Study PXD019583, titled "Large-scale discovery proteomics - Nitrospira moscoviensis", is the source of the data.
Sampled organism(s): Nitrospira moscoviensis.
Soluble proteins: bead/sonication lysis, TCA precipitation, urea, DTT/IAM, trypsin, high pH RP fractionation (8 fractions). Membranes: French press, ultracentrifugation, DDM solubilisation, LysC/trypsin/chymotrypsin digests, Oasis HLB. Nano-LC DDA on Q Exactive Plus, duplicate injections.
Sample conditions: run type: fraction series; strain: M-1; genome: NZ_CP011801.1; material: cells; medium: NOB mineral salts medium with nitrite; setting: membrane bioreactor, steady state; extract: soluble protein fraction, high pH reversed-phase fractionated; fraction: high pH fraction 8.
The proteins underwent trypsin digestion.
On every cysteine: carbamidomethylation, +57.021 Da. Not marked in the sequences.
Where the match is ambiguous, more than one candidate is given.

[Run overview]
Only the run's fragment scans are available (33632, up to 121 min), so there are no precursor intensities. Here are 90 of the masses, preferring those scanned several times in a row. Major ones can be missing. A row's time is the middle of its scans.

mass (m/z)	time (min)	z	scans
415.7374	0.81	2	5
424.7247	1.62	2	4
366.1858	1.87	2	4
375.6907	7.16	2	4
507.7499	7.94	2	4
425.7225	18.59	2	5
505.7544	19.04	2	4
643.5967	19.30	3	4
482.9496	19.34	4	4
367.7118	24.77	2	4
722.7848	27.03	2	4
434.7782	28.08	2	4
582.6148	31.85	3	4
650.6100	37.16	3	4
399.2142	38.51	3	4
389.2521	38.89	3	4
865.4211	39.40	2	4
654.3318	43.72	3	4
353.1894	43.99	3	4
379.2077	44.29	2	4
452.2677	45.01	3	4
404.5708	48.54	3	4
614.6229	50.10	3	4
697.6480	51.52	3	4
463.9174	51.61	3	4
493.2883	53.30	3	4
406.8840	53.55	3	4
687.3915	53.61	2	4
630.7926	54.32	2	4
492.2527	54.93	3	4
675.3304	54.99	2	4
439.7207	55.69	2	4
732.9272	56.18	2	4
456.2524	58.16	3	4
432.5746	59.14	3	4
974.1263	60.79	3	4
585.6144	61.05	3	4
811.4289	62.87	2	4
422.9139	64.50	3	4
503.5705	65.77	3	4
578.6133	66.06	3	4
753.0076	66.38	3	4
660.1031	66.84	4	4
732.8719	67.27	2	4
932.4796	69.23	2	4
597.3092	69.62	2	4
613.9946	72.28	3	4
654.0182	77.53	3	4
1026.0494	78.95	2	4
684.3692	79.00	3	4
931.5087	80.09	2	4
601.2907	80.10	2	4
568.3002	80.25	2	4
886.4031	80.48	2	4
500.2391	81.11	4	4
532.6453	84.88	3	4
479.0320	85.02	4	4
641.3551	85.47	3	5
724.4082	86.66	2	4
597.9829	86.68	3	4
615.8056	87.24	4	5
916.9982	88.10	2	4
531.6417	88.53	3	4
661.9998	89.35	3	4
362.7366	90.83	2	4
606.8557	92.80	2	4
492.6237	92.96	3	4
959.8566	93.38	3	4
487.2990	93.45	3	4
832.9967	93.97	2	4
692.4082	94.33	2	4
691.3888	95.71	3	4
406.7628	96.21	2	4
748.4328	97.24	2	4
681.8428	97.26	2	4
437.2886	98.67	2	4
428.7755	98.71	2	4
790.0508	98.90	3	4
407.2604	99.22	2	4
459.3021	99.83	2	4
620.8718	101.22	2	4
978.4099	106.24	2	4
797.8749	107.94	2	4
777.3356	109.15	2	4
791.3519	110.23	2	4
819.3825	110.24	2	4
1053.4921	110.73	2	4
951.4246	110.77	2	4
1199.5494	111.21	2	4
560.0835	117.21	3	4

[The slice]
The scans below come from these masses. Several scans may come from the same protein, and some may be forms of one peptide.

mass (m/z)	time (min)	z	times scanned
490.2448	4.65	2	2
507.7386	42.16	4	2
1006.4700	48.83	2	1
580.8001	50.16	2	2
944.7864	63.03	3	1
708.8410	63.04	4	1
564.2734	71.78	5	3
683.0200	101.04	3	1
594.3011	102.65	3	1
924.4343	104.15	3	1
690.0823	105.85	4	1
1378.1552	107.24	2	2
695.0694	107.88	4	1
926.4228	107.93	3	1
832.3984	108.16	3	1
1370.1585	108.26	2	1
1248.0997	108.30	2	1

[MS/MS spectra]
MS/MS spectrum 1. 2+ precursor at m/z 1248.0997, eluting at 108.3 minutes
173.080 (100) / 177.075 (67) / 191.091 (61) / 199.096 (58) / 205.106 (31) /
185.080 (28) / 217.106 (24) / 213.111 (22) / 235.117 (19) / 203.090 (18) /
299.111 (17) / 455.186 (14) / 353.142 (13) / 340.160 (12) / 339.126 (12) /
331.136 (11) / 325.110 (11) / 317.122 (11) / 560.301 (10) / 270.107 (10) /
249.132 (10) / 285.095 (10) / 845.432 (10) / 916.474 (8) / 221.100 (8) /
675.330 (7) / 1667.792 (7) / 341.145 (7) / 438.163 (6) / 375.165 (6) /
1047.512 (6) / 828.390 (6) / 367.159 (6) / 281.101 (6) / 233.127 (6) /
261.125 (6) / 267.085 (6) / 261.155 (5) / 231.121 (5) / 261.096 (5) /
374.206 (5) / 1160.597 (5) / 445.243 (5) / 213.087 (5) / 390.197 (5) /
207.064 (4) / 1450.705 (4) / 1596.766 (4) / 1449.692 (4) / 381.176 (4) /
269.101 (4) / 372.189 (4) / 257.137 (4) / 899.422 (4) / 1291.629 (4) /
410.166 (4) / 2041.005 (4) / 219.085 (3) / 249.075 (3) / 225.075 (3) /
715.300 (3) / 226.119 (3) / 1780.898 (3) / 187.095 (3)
Assignments:
ion	m/z
y2+ +NK	261.155
y3+ +E	390.197
y5+ +GI	560.301
y6+ +D	675.330
y8+ +GL	845.432
y9+ +A	916.474
y10+ +M	1047.512
y11+ +L	1160.597
y12+ +M	1291.629
y14+ +SA	1449.692
y15+ +F	1596.766
y16+ +A	1667.792
y17+ +L	1780.898
y19+ +PY	2041.005
b2+ +DP	213.087
b3+ +G	270.107
b4+ +A	341.145
b5+ +N	455.186
b7+ +PY	715.300
b8+ +L	828.390
b9+ +A	899.422
y3-H2O+	372.189
b5-NH3+	438.163
y14+ isotope	1450.705
Candidates:
  DPGANPYLAFSAMLMAGLDGIENK, 99%
From: Glutamine synthetase (glnA, A0A0K2G9R8)

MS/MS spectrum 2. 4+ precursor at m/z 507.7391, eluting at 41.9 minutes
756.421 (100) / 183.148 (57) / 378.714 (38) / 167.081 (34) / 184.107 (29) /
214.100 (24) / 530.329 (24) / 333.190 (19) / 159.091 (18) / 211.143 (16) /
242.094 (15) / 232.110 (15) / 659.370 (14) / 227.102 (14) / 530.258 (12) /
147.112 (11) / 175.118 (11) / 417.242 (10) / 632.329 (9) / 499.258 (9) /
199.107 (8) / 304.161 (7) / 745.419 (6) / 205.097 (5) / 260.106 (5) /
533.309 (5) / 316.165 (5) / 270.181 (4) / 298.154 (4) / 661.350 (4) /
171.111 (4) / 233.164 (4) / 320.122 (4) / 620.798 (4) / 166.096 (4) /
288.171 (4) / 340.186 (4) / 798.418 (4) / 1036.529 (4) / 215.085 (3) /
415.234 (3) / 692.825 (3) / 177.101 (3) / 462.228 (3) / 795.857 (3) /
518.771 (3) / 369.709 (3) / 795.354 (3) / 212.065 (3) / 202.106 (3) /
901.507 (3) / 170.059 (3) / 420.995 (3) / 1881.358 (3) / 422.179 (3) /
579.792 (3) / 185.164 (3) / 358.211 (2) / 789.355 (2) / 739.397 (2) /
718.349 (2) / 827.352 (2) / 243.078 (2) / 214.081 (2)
Assignments:
ion	m/z
y1+ +K	147.112
y2+ +W	333.190
y4+ +SI	533.309
y6+ +HQ	798.418
y8+ +HT	1036.529
y8++	518.771
y10++ +GM(+15.99)	620.798
y12++ +GS	692.825
b2+ +PI	211.143
b3+ +F	358.211
b4+ +G	415.234
b5+ +D	530.258
y2-NH3+	316.165
y15-NH3++	827.352
a2+	183.148
FGD internal	320.122
W immonium	159.091
Candidates:
  PIFGDNGSGM(+15.99)HTHQSIWK, 99%
From: Glutamine synthetase (glnA, A0A0K2G9R8)

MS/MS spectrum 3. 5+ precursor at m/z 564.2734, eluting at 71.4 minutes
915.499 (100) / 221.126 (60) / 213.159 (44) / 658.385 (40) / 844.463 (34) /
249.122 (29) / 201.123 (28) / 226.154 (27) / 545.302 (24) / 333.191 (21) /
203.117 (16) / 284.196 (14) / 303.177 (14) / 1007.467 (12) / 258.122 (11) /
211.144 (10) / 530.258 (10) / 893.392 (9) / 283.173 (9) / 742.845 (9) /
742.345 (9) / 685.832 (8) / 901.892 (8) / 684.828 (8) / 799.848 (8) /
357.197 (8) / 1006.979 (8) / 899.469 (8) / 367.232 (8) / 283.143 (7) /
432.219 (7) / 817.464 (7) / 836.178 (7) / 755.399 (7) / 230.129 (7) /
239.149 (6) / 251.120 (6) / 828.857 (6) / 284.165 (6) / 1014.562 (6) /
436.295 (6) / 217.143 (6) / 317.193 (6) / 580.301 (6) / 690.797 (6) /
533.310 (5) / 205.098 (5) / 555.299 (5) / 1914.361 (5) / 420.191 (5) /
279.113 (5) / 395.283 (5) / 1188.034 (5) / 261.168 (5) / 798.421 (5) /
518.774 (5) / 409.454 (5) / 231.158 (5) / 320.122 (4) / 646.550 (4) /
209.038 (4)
Compared with scan 2, this peptide measures about 789.40 Da heavier. The peaks in common include that scan's y2+, y4+, y6+ and y8++.
Assignments:
ion	m/z
y2+ +WK	333.191
y4+ +SI	533.310
y6+ +HQ	798.421
y7+ +T	899.469
y8++ +H	518.774
y12++	684.828
y13++ +N(+0.98)	742.345
y14++ +D	799.848
y16++ +FG	901.892
y18++ +PI	1006.979
b2+ +TV	201.123
y16-NH3++	893.392
b3-H2O+	284.165
y13++ isotope	742.845
Candidates:
  TVTFMPKPIFGDN(+0.98)GSGMHTHQSIWK, 90%
From: Glutamine synthetase (glnA, A0A0K2G9R8)

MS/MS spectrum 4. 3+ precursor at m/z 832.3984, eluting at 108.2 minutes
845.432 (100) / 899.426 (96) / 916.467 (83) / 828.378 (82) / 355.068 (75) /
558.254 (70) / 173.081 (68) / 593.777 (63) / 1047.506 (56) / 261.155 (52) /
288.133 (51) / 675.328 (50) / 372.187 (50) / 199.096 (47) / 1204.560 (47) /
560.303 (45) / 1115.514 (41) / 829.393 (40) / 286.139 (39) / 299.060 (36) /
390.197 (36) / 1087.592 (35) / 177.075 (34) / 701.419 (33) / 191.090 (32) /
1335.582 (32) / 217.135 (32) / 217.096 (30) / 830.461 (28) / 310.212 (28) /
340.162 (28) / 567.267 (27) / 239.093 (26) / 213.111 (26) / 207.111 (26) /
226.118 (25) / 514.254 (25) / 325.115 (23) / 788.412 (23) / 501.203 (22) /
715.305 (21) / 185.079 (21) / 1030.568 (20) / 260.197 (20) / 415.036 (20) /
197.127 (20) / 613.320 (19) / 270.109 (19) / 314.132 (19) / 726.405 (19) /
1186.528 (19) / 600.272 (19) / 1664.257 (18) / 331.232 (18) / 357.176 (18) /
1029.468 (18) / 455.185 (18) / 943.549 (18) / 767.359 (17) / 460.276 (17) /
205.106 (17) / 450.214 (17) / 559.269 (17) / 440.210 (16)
The same neutral mass as scan 1, in a different charge state and at about the same time. Recurring here: scan 1's b9+, y2+, y3+, y5+, y6+, y8+, y9+ and y10+.
Assignments:
ion	m/z
y2+ +NK	261.155
y3+ +E	390.197
y5+ +GI	560.303
y6+ +D	675.328
y7+ +L	788.412
y8+ +G	845.432
y9+ +A	916.467
y10+ +M	1047.506
b3+ +DPG	270.109
b5+ +AN	455.185
b7+ +PY	715.305
b8+ +L	828.378
b9+ +A	899.426
b12+ +FSA	1204.560
b13+ +M	1335.582
y3-H2O+	372.187
b10-NH3+	1029.468
b11-H2O+	1115.514
PGA internal	226.118
GLD internal	286.139
PGAN internal	340.162
IEN internal	357.176
PGANPY internal	600.272
Candidates:
  DPGANPYLAFSAMLMAGLDGIENK, 99%
From: Glutamine synthetase (glnA, A0A0K2G9R8)

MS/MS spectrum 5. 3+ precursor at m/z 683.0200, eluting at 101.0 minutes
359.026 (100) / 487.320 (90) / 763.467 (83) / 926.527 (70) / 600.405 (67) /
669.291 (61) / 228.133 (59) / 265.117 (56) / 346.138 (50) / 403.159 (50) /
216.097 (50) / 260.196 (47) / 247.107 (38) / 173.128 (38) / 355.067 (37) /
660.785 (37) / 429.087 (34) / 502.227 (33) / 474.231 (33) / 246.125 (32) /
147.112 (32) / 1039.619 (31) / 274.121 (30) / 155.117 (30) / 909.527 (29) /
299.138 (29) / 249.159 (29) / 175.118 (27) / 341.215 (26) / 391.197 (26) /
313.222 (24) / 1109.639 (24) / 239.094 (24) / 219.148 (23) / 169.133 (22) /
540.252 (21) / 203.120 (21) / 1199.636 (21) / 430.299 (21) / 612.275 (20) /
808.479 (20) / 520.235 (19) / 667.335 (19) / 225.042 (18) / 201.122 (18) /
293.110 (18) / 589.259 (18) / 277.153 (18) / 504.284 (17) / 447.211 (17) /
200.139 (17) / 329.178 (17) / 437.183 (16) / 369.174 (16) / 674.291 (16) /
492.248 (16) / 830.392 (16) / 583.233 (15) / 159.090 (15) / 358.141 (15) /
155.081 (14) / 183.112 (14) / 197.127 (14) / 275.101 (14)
Assignments:
ion	m/z
y1+ +K	147.112
y2+ +L	260.196
y4+ +GI	430.299
y5+ +G	487.320
y6+ +I	600.405
y7+ +Y	763.467
y8+ +Y	926.527
y9+ +L	1039.619
y10+ +C	1199.636
b2+ +EY	293.110
b5+ +AGV	520.235
b2-H2O+	275.101
b3-H2O+	346.138
b4-H2O+	403.159
b5-H2O+	502.227
b6-H2O+	589.259
b8-H2O+	830.392
a2+	265.117
AGV internal	228.133
SQL internal	329.178
IGGI internal	341.215
YAGV internal	391.197
CLY internal	437.183
Candidates:
  EYAGVSQLCLYYIGGILK, 99%
From: Glutamine synthetase (glnA, A0A0K2G9R8)

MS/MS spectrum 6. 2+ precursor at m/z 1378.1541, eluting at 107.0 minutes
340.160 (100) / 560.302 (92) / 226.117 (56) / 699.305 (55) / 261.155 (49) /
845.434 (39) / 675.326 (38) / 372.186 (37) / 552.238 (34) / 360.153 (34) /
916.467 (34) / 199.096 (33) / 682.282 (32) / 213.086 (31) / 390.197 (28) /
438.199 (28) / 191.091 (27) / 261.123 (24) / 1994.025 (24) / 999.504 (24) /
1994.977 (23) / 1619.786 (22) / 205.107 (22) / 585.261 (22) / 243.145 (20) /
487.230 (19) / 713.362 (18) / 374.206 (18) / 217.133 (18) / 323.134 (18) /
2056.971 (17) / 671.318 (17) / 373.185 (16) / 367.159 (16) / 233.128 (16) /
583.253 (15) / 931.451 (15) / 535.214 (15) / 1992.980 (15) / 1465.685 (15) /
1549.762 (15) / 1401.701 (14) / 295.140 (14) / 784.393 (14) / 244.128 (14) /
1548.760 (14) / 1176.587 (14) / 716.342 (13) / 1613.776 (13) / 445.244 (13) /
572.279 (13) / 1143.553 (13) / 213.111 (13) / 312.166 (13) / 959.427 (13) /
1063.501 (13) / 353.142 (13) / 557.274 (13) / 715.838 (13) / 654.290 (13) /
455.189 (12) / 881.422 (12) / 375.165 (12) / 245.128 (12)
Compared with scan 1, this peptide measures about 260.11 Da heavier. Shared peaks include that scan's y2+, y3+, y5+, y6+, y8+ and y9+.
Assignments:
ion	m/z
y2+ +NK	261.155
y3+ +E	390.197
y5+ +GI	560.302
y6+ +D	675.326
y8+ +GL	845.434
y9+ +A	916.467
y10+ +M(+15.99)	1063.501
y11+ +L	1176.587
y14+ +SAM	1465.685
y19+	2056.971
b2+ +FP	245.128
b3+ +D	360.153
b6+ +PGA	585.261
b7+ +N	699.305
b9+ +PY	959.427
b11+ +LA	1143.553
y2-H2O+	243.145
y2-NH3+	244.128
y3-H2O+	372.186
y10-CH4SO+	999.504
y14-CH4SO+	1401.701
y15-CH4SO+	1548.760
b7-NH3+	682.282
a2+	217.133
PGA internal	226.117
PGAN internal	340.160
PDPG internal	367.159
PYL internal	374.206
NPY internal	375.165
PDPGA internal	438.199
PYLA internal	445.244
PDPGAN internal	552.238
y15-CH4SO+ isotope	1549.762
Candidates:
  FPDPGANPYLAFSAMLM(+15.99)AGLDGIENK, 99%
From: Glutamine synthetase (glnA, A0A0K2G9R8)

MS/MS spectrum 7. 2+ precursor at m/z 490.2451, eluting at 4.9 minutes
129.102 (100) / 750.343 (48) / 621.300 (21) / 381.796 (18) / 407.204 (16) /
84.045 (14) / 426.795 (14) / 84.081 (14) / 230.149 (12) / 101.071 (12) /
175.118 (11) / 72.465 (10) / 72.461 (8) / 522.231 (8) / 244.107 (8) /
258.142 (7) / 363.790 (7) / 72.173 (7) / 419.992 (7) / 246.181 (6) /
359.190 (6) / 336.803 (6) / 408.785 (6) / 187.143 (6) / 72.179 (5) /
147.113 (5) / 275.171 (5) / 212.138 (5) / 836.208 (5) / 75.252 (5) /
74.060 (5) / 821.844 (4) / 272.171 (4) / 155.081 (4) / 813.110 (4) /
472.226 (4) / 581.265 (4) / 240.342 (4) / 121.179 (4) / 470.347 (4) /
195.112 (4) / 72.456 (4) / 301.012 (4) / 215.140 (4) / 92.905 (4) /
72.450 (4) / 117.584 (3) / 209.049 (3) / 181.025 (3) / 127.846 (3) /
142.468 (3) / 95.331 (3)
Assignments:
ion	m/z
y1+ +R	175.118
y3+ +TM	407.204
y4+ +D	522.231
y5+ +V	621.300
y6+ +E	750.343
b2+ +TK	230.149
b3+ +E	359.190
b2-H2O+	212.138
a1+	74.060
E-H2O immonium	84.045
K-NH3 immonium	84.081
Candidates:
  TKEVDTMR, 99%
From: Glutamine synthetase (glnA, A0A0K2G9R8)

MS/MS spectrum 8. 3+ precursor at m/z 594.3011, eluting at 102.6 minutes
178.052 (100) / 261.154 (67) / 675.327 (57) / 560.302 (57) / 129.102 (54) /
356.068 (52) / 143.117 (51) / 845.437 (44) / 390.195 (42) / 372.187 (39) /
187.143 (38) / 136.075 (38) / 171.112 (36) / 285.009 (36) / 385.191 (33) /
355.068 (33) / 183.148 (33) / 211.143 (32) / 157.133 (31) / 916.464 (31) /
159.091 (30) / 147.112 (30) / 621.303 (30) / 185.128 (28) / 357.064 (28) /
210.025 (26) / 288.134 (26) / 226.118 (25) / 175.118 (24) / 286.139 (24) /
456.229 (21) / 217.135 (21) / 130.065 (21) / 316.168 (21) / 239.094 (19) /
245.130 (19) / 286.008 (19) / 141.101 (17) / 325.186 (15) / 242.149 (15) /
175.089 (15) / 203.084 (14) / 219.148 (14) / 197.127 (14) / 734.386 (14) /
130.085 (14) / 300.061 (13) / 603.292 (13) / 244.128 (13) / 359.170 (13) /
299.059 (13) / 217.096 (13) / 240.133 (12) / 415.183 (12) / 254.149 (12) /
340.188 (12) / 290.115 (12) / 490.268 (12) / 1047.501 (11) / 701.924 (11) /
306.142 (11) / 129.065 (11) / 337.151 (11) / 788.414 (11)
Against scan 4, the neutral mass is about 714.29 Da lighter. Shared peaks include that scan's y2+, y3+, y5+, y6+, y7+, y8+, y9+ and y10+. Shifted by that mass: that scan's b9+ to 185.128 (b2+ here), b12+ to 490.268 (b5+ here), b13+ to 621.303 (b6+ here).
Assignments:
ion	m/z
y1+ +K	147.112
y2+ +N	261.154
y3+ +E	390.195
y5+ +GI	560.302
y6+ +D	675.327
y7+ +L	788.414
y8+ +G	845.437
y9+ +A	916.464
y10+ +M	1047.501
b2+ +LA	185.128
b5+ +FSA	490.268
b6+ +M	621.303
b7+ +L	734.386
y1-H2O+	129.102
y1-NH3+	130.085
y2-NH3+	244.128
y3-H2O+	372.187
b6-H2O+	603.292
a2+	157.133
AGL internal	242.149
GLD internal	286.139
AFS-H2O internal	288.134
SAM internal	290.115
AFS internal	306.142
AML internal	316.168
DGIE internal	415.183
Candidates:
  LAFSAMLMAGLDGIENK, 99%
From: Glutamine synthetase (glnA, A0A0K2G9R8)

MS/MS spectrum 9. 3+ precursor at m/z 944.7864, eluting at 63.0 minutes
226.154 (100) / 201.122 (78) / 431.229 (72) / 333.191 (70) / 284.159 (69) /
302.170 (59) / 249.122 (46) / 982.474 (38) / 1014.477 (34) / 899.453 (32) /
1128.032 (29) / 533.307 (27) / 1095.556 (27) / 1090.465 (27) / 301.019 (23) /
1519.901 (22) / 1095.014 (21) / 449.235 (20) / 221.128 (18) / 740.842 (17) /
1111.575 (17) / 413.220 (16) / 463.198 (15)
Relative to scan 3, the neutral mass is about 15.01 Da heavier. Recurring here: that scan's b2+, y2+ and y4+. Shifted by that mass, divided by the ion's charge: that scan's y18++ to 1014.477.
Assignments:
ion	m/z
y2+ +WK	333.191
y4+ +SI	533.307
y18++	1014.477
b2+ +TV	201.122
b3+ +T	302.170
b4+ +F	449.235
y13-H2O++	740.842
y18-CH4SO++	982.474
b3-H2O+	284.159
b4-H2O+	431.229
TF-CO internal	221.128
PK internal	226.154
TF internal	249.122
Candidates:
  TVTFMPKPIFGDNGSGM(+15.99)HTHQSIWK, 90%
From: Glutamine synthetase (glnA, A0A0K2G9R8)

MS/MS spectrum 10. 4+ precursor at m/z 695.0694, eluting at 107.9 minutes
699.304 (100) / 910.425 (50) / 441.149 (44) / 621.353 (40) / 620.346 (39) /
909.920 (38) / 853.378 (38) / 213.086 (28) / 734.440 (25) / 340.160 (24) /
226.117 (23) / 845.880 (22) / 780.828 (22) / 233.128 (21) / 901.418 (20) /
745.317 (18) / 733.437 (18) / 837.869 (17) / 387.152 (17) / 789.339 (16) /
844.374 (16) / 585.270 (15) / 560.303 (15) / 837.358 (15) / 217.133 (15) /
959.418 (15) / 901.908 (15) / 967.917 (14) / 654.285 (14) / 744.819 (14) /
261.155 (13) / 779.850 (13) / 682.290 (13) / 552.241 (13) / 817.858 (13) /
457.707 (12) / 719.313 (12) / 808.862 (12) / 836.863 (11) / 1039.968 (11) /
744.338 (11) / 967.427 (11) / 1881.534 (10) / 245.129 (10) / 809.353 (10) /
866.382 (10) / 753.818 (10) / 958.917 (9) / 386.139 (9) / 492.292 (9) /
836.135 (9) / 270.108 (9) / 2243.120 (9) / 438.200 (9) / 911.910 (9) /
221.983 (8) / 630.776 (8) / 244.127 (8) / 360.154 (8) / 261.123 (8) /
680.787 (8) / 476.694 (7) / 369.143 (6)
Assignments:
ion	m/z
y2+ +NK	261.155
y5+ +GIE	560.303
y14++	744.338
y15++ +F	817.858
y16++ +A	853.378
y17++ +L	909.920
y19++ +PY	1039.968
b2+ +FP	245.129
b3+ +D	360.154
b6+ +PGA	585.270
b7+ +N	699.304
b9+ +PY	959.418
y2-NH3+	244.127
y15-H2O++	808.862
y15-NH3++	809.353
y16-H2O++	844.374
y17-NH3++	901.418
b7-NH3+	682.290
a2+	217.133
PGA internal	226.117
DPG internal	270.108
PGAN internal	340.160
PDPGAN internal	552.241
y17++ isotope	910.425
Candidates:
  FPDPGANPYLAFSAMLMAGLDGIENK plus a calcium ion in place of two protons (+37.947 Da), site not determined, 40%
From: Glutamine synthetase (glnA, A0A0K2G9R8), if the peptide is right

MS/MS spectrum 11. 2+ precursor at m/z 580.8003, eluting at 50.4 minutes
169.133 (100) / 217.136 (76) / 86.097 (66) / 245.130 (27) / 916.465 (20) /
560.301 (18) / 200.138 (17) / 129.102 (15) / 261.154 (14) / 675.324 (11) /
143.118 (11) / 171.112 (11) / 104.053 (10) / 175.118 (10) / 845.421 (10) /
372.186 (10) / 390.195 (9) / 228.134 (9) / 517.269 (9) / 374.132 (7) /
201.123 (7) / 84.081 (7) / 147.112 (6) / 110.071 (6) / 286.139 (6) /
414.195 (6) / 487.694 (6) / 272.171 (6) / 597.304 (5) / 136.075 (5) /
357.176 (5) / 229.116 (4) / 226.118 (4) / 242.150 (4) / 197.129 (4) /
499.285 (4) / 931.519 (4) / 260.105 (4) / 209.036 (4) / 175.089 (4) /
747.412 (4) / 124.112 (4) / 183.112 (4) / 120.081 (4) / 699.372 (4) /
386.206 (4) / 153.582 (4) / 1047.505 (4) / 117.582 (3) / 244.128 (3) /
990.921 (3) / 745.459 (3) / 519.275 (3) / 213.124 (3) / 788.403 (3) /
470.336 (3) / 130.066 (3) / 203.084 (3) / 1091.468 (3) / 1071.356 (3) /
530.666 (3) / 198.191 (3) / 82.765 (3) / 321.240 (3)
Relative to scan 8, the neutral mass is about 620.30 Da lighter. The peaks in common include that scan's y2+, y3+, y5+, y6+, y7+, y8+, y9+ and y10+.
Assignments:
ion	m/z
y1+ +K	147.112
y2+ +N	261.154
y3+ +E	390.195
y5+ +GI	560.301
y6+ +D	675.324
y7+ +L	788.403
y8+ +G	845.421
y9+ +A	916.465
y10+ +M	1047.505
b2+ +LM	245.130
y1-H2O+	129.102
y2-NH3+	244.128
y3-H2O+	372.186
a2+	217.136
GL-CO internal	143.118
GL internal	171.112
MA-CO internal	175.089
LD-CO internal	201.123
MA internal	203.084
LD internal	229.116
AGL internal	242.150
MAG internal	260.105
GLD internal	286.139
IEN internal	357.176
GIEN internal	414.195
K-NH3 immonium	84.081
L/I immonium	86.097
M immonium	104.053
Candidates:
  LMAGLDGIENK, 99%
From: Glutamine synthetase (glnA, A0A0K2G9R8)

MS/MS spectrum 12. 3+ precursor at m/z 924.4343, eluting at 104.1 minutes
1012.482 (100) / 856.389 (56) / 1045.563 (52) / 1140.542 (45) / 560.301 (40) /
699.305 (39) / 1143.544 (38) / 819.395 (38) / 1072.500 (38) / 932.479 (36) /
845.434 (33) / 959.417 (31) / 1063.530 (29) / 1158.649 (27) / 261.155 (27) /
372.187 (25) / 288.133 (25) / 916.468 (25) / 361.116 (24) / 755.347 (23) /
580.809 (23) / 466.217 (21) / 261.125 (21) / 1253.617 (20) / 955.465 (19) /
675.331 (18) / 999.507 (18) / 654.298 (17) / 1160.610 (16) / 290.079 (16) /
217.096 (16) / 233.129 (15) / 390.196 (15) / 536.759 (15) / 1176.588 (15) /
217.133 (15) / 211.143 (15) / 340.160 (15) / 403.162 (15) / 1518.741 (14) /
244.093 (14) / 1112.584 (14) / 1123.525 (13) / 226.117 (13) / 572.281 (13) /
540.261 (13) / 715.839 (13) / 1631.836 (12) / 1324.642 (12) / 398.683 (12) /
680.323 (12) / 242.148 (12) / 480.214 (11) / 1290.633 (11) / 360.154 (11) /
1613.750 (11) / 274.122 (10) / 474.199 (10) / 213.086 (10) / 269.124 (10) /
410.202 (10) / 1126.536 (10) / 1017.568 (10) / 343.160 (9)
Relative to scan 6, the neutral mass is about 15.99 Da heavier. The peaks in common include scan 6's b11+, y2+, y3+, y5+, y6+, y8+, y9+ and y11+.
Assignments:
ion	m/z
y2+ +NK	261.155
y3+ +E	390.196
y5+ +GI	560.301
y6+ +D	675.331
y8+ +GL	845.434
y9+ +A	916.468
y11+ +LM(+15.99)	1176.588
b3+ +FPD	360.154
b7+	699.305
b9+ +PY	959.417
b10+ +L	1072.500
b11+ +A	1143.544
y3-H2O+	372.187
y10-CH4SO+	999.507
y11-CH4SO+	1112.584
a2+	217.133
PGA internal	226.117
AGL internal	242.148
PGAN internal	340.160
GLDG internal	343.160
Candidates:
  FPDPGANPYLAFSAM(+15.99)LM(+15.99)AGLDGIENK, 98%
From: Glutamine synthetase (glnA, A0A0K2G9R8)

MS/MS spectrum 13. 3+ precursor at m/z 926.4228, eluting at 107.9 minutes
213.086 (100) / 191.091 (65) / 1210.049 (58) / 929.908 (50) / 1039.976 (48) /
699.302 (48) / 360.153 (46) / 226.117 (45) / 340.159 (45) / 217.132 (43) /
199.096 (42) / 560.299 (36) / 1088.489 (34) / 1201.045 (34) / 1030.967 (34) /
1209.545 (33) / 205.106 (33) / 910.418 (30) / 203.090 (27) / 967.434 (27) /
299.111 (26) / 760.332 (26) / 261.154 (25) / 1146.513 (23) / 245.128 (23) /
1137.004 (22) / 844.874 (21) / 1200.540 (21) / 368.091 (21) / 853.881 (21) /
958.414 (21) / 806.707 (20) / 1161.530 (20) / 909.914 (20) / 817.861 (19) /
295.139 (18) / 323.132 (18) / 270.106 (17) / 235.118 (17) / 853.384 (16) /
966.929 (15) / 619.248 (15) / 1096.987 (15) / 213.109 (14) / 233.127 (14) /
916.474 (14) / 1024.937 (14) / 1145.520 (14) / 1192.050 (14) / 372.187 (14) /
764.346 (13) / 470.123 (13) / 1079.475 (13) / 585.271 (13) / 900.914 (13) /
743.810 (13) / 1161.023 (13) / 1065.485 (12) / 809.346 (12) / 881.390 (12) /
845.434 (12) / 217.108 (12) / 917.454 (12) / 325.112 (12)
Assignments: nothing assigned
Candidates: no confident match

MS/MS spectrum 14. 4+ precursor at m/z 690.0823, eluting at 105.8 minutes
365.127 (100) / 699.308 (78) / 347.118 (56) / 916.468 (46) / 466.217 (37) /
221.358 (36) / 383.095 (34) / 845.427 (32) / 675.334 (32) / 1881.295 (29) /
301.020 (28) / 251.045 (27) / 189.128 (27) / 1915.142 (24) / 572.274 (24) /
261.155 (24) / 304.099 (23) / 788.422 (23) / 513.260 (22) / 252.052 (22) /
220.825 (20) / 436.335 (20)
Assignments:
ion	m/z
y2+ +NK	261.155
y6+	675.334
y7+ +L	788.422
y8+ +G	845.427
y9+ +A	916.468
b7+	699.308
Candidates:
  FPDPGANPYLAFSAMLM(+15.99)AGLDGIENK isolated at M+2, 35%
  FPDPGANPYLAFSAM(+15.99)LMAGLDGIENK isolated at M+2, 25%
The doubt is over which residue is modified.
From: Glutamine synthetase (glnA, A0A0K2G9R8), if the peptide is right

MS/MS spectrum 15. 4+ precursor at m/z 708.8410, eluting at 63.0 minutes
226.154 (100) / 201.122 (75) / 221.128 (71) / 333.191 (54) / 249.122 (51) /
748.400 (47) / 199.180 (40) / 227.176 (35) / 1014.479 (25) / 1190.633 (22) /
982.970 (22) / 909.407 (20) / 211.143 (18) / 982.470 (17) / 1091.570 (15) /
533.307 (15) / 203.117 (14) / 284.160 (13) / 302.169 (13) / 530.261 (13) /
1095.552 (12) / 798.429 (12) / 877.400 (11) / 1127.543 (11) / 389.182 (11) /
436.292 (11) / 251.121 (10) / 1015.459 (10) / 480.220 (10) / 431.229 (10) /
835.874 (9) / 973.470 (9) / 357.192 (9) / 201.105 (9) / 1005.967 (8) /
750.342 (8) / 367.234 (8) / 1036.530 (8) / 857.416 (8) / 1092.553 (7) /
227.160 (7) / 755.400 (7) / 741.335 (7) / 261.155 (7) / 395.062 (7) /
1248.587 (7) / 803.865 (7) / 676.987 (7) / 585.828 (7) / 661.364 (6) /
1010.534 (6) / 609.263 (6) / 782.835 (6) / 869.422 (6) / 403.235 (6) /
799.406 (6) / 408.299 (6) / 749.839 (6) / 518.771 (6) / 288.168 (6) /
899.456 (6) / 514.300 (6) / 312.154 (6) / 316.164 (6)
Same neutral mass as scan 9, at another charge and at about the same time. The peaks in common include scan 9's b2+, b3+, y2+, y4+ and y18++.
Assignments:
ion	m/z
y2+ +WK	333.191
y4+ +SI	533.307
y5+ +Q	661.364
y6+ +H	798.429
y7+ +T	899.456
y8+ +H	1036.530
y8++	518.771
y13++	749.839
y15++ +GD	835.874
y16++ +F	909.407
y18++ +PI	1014.479
b2+ +TV	201.122
b3+ +T	302.169
y2-NH3+	316.164
y13-NH3++	741.335
y15-CH4SO++	803.865
y16-CH4SO++	877.400
y18-CH4SO++	982.470
y18-NH3++	1005.967
b3-H2O+	284.160
b4-H2O+	431.229
MPK internal	357.192
PKPI internal	436.292
PIFGD internal	530.261
y13++ isotope	750.342
y18-CH4SO++ isotope	982.970
Candidates:
  TVTFMPKPIFGDNGSGM(+15.99)HTHQSIWK, 99%
From: Glutamine synthetase (glnA, A0A0K2G9R8)

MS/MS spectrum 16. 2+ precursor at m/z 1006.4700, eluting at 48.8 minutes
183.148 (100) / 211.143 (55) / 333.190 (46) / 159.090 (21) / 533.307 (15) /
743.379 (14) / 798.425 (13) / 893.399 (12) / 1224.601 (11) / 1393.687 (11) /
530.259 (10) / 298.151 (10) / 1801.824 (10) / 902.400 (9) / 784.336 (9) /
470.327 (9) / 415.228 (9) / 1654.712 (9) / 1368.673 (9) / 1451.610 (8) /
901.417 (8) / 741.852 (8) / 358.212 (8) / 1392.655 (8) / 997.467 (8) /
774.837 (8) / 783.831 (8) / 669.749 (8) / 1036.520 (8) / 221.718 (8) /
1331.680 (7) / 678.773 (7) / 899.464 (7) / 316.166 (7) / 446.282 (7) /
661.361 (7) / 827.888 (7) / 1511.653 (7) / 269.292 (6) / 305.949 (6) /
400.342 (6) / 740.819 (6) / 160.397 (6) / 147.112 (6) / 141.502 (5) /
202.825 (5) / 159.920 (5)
Relative to scan 2, the neutral mass is about 16.00 Da lighter. The peaks in common include that scan's b3+, b4+, b5+, y1+, y2+, y4+, y6+ and y8+.
Assignments:
ion	m/z
y1+ +K	147.112
y2+ +W	333.190
y3+ +I	446.282
y4+ +S	533.307
y5+ +Q	661.361
y6+ +H	798.425
y7+ +T	899.464
y8+ +H	1036.520
y10+ +GM	1224.601
y12+ +GS	1368.673
y13++ +N	741.852
y15+ +GD	1654.712
y15++	827.888
y16+ +F	1801.824
y16++	901.417
b2+ +PI	211.143
b3+ +F	358.212
b4+ +G	415.228
b5+ +D	530.259
b15++	783.831
y2-NH3+	316.166
b15-H2O++	774.837
a2+	183.148
precursor-H2O++	997.467
W immonium	159.090
b15++ isotope	784.336
Candidates:
  PIFGDNGSGMHTHQSIWK, 99%
From: Glutamine synthetase (glnA, A0A0K2G9R8)

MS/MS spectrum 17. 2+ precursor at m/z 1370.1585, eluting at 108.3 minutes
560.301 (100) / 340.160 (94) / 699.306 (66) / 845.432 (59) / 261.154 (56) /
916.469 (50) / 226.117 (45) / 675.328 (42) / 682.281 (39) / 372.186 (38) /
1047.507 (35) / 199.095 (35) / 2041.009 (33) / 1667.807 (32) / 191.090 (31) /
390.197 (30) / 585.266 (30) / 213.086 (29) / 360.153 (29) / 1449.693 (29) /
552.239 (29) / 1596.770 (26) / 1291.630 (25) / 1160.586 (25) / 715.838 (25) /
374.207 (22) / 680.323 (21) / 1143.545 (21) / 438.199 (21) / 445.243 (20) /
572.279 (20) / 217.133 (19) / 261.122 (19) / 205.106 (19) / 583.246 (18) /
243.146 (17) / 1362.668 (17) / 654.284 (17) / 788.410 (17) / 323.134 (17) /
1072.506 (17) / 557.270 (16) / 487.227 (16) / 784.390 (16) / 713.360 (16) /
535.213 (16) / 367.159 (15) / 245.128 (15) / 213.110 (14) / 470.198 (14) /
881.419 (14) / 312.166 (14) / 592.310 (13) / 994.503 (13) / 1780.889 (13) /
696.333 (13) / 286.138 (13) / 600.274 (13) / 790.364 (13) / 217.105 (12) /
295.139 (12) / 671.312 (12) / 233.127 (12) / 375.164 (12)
Relative to scan 6, the neutral mass is about 15.99 Da lighter. Shared peaks include scan 6's b7+, b11+, y2+, y3+, y5+, y6+, y8+ and y9+. Moved by the same mass: scan 6's y10+ to 1047.507, y11+ to 1160.586, y14+ to 1449.693, y19+ to 2041.009.
Assignments:
ion	m/z
y2+ +NK	261.154
y3+ +E	390.197
y5+ +GI	560.301
y6+ +D	675.328
y7+ +L	788.410
y8+ +G	845.432
y9+ +A	916.469
y10+ +M	1047.507
y11+ +L	1160.586
y12+ +M	1291.630
y13+ +A	1362.668
y14+ +S	1449.693
y15+ +F	1596.770
y16+ +A	1667.807
y17+ +L	1780.889
y19+ +PY	2041.009
b2+ +FP	245.128
b3+ +D	360.153
b6+ +PGA	585.266
b7+ +N	699.306
b10+ +PYL	1072.506
b11+ +A	1143.545
y2-H2O+	243.146
y3-H2O+	372.186
b7-NH3+	682.281
a2+	217.133
a6+	557.270
a7+	671.312
PD internal	213.086
PGA internal	226.117
PY-CO internal	233.127
PY internal	261.122
GLD internal	286.138
PGAN internal	340.160
PDPG internal	367.159
PYL internal	374.207
NPY internal	375.164
PDPGA internal	438.199
PYLA internal	445.243
PDPGAN internal	552.239
PYLAF internal	592.310
PGANPY internal	600.274
Candidates:
  FPDPGANPYLAFSAMLMAGLDGIENK, 99%
From: Glutamine synthetase (glnA, A0A0K2G9R8)

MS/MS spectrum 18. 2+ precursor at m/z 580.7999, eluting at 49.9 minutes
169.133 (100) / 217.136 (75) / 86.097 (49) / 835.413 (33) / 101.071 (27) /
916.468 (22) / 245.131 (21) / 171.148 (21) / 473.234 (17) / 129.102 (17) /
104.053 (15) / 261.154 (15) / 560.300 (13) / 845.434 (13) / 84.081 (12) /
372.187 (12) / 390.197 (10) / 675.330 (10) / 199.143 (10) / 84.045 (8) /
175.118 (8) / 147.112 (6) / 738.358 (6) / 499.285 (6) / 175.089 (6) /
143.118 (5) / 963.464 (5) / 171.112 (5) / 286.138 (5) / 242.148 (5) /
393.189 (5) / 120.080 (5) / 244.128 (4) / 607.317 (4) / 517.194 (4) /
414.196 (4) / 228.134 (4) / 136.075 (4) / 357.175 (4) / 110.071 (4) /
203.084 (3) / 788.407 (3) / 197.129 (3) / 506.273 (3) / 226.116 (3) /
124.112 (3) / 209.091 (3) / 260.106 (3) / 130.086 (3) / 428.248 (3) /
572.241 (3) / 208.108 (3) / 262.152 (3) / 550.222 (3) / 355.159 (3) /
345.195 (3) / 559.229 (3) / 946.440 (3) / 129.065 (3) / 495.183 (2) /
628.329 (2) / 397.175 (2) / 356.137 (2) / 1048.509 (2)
Same precursor as scan 11 and at about the same time. The peaks in common include scan 11's y1+, y2+, y3+, y5+, y6+, y7+, y8+ and y9+.
Assignments:
ion	m/z
y1+ +K	147.112
y2+ +N	261.154
y3+ +E	390.197
y5+ +GI	560.300
y6+ +D	675.330
y7+ +L	788.407
y8+ +G	845.434
y9+ +A	916.468
b2+ +LM	245.131
y1-H2O+	129.102
y1-NH3+	130.086
y2-NH3+	244.128
y3-H2O+	372.187
a2+	217.136
AG-CO internal	101.071
AG internal	129.065
GL-CO internal	143.118
GL internal	171.112
MA-CO internal	175.089
MA internal	203.084
AGL internal	242.148
MAG internal	260.106
GLD internal	286.138
IEN internal	357.175
GIEN internal	414.196
E-H2O immonium	84.045
K-NH3 immonium	84.081
L/I immonium	86.097
M immonium	104.053
Candidates:
  LMAGLDGIENK, 99%
From: Glutamine synthetase (glnA, A0A0K2G9R8)

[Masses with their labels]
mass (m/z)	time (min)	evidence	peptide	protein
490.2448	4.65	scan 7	TKEVDTMR	glnA
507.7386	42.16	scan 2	PIFGDNGSGM(+15.99)HTHQSIWK	glnA
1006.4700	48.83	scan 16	PIFGDNGSGMHTHQSIWK	glnA
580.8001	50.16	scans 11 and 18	LMAGLDGIENK	glnA
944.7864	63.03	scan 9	TVTFMPKPIFGDNGSGM(+15.99)HTHQSIWK	glnA
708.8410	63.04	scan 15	TVTFMPKPIFGDNGSGM(+15.99)HTHQSIWK	glnA
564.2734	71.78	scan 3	TVTFMPKPIFGDN(+0.98)GSGMHTHQSIWK	glnA
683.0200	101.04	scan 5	EYAGVSQLCLYYIGGILK	glnA
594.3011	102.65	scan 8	LAFSAMLMAGLDGIENK	glnA
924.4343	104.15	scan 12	FPDPGANPYLAFSAM(+15.99)LM(+15.99)AGLDGIENK	glnA
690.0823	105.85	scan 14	FPDPGANPYLAFSAMLM(+15.99)AGLDGIENK isolated at M+2 (only a guess)	glnA, if the peptide is right
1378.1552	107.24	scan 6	FPDPGANPYLAFSAMLM(+15.99)AGLDGIENK	glnA
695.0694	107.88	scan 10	FPDPGANPYLAFSAMLMAGLDGIENK, carrying a calcium ion in place of two protons (+37.947 Da) at an undetermined site (only a guess)	glnA, if the peptide is right
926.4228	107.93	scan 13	unknown	-
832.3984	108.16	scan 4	DPGANPYLAFSAMLMAGLDGIENK	glnA
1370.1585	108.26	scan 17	FPDPGANPYLAFSAMLMAGLDGIENK	glnA
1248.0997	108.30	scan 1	DPGANPYLAFSAMLMAGLDGIENK	glnA

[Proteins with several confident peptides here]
- Scans 1, 2, 3, 4, 5, 6, 7, 8, 9, 11, 12, 15, 16, 17 and 18: 8 peptides of Glutamine synthetase (glnA, A0A0K2G9R8). These scans cover residues 251-275, 285-302, 360-385 and 448-455 of its 469 residues. Scans 10 and 14 may belong here too.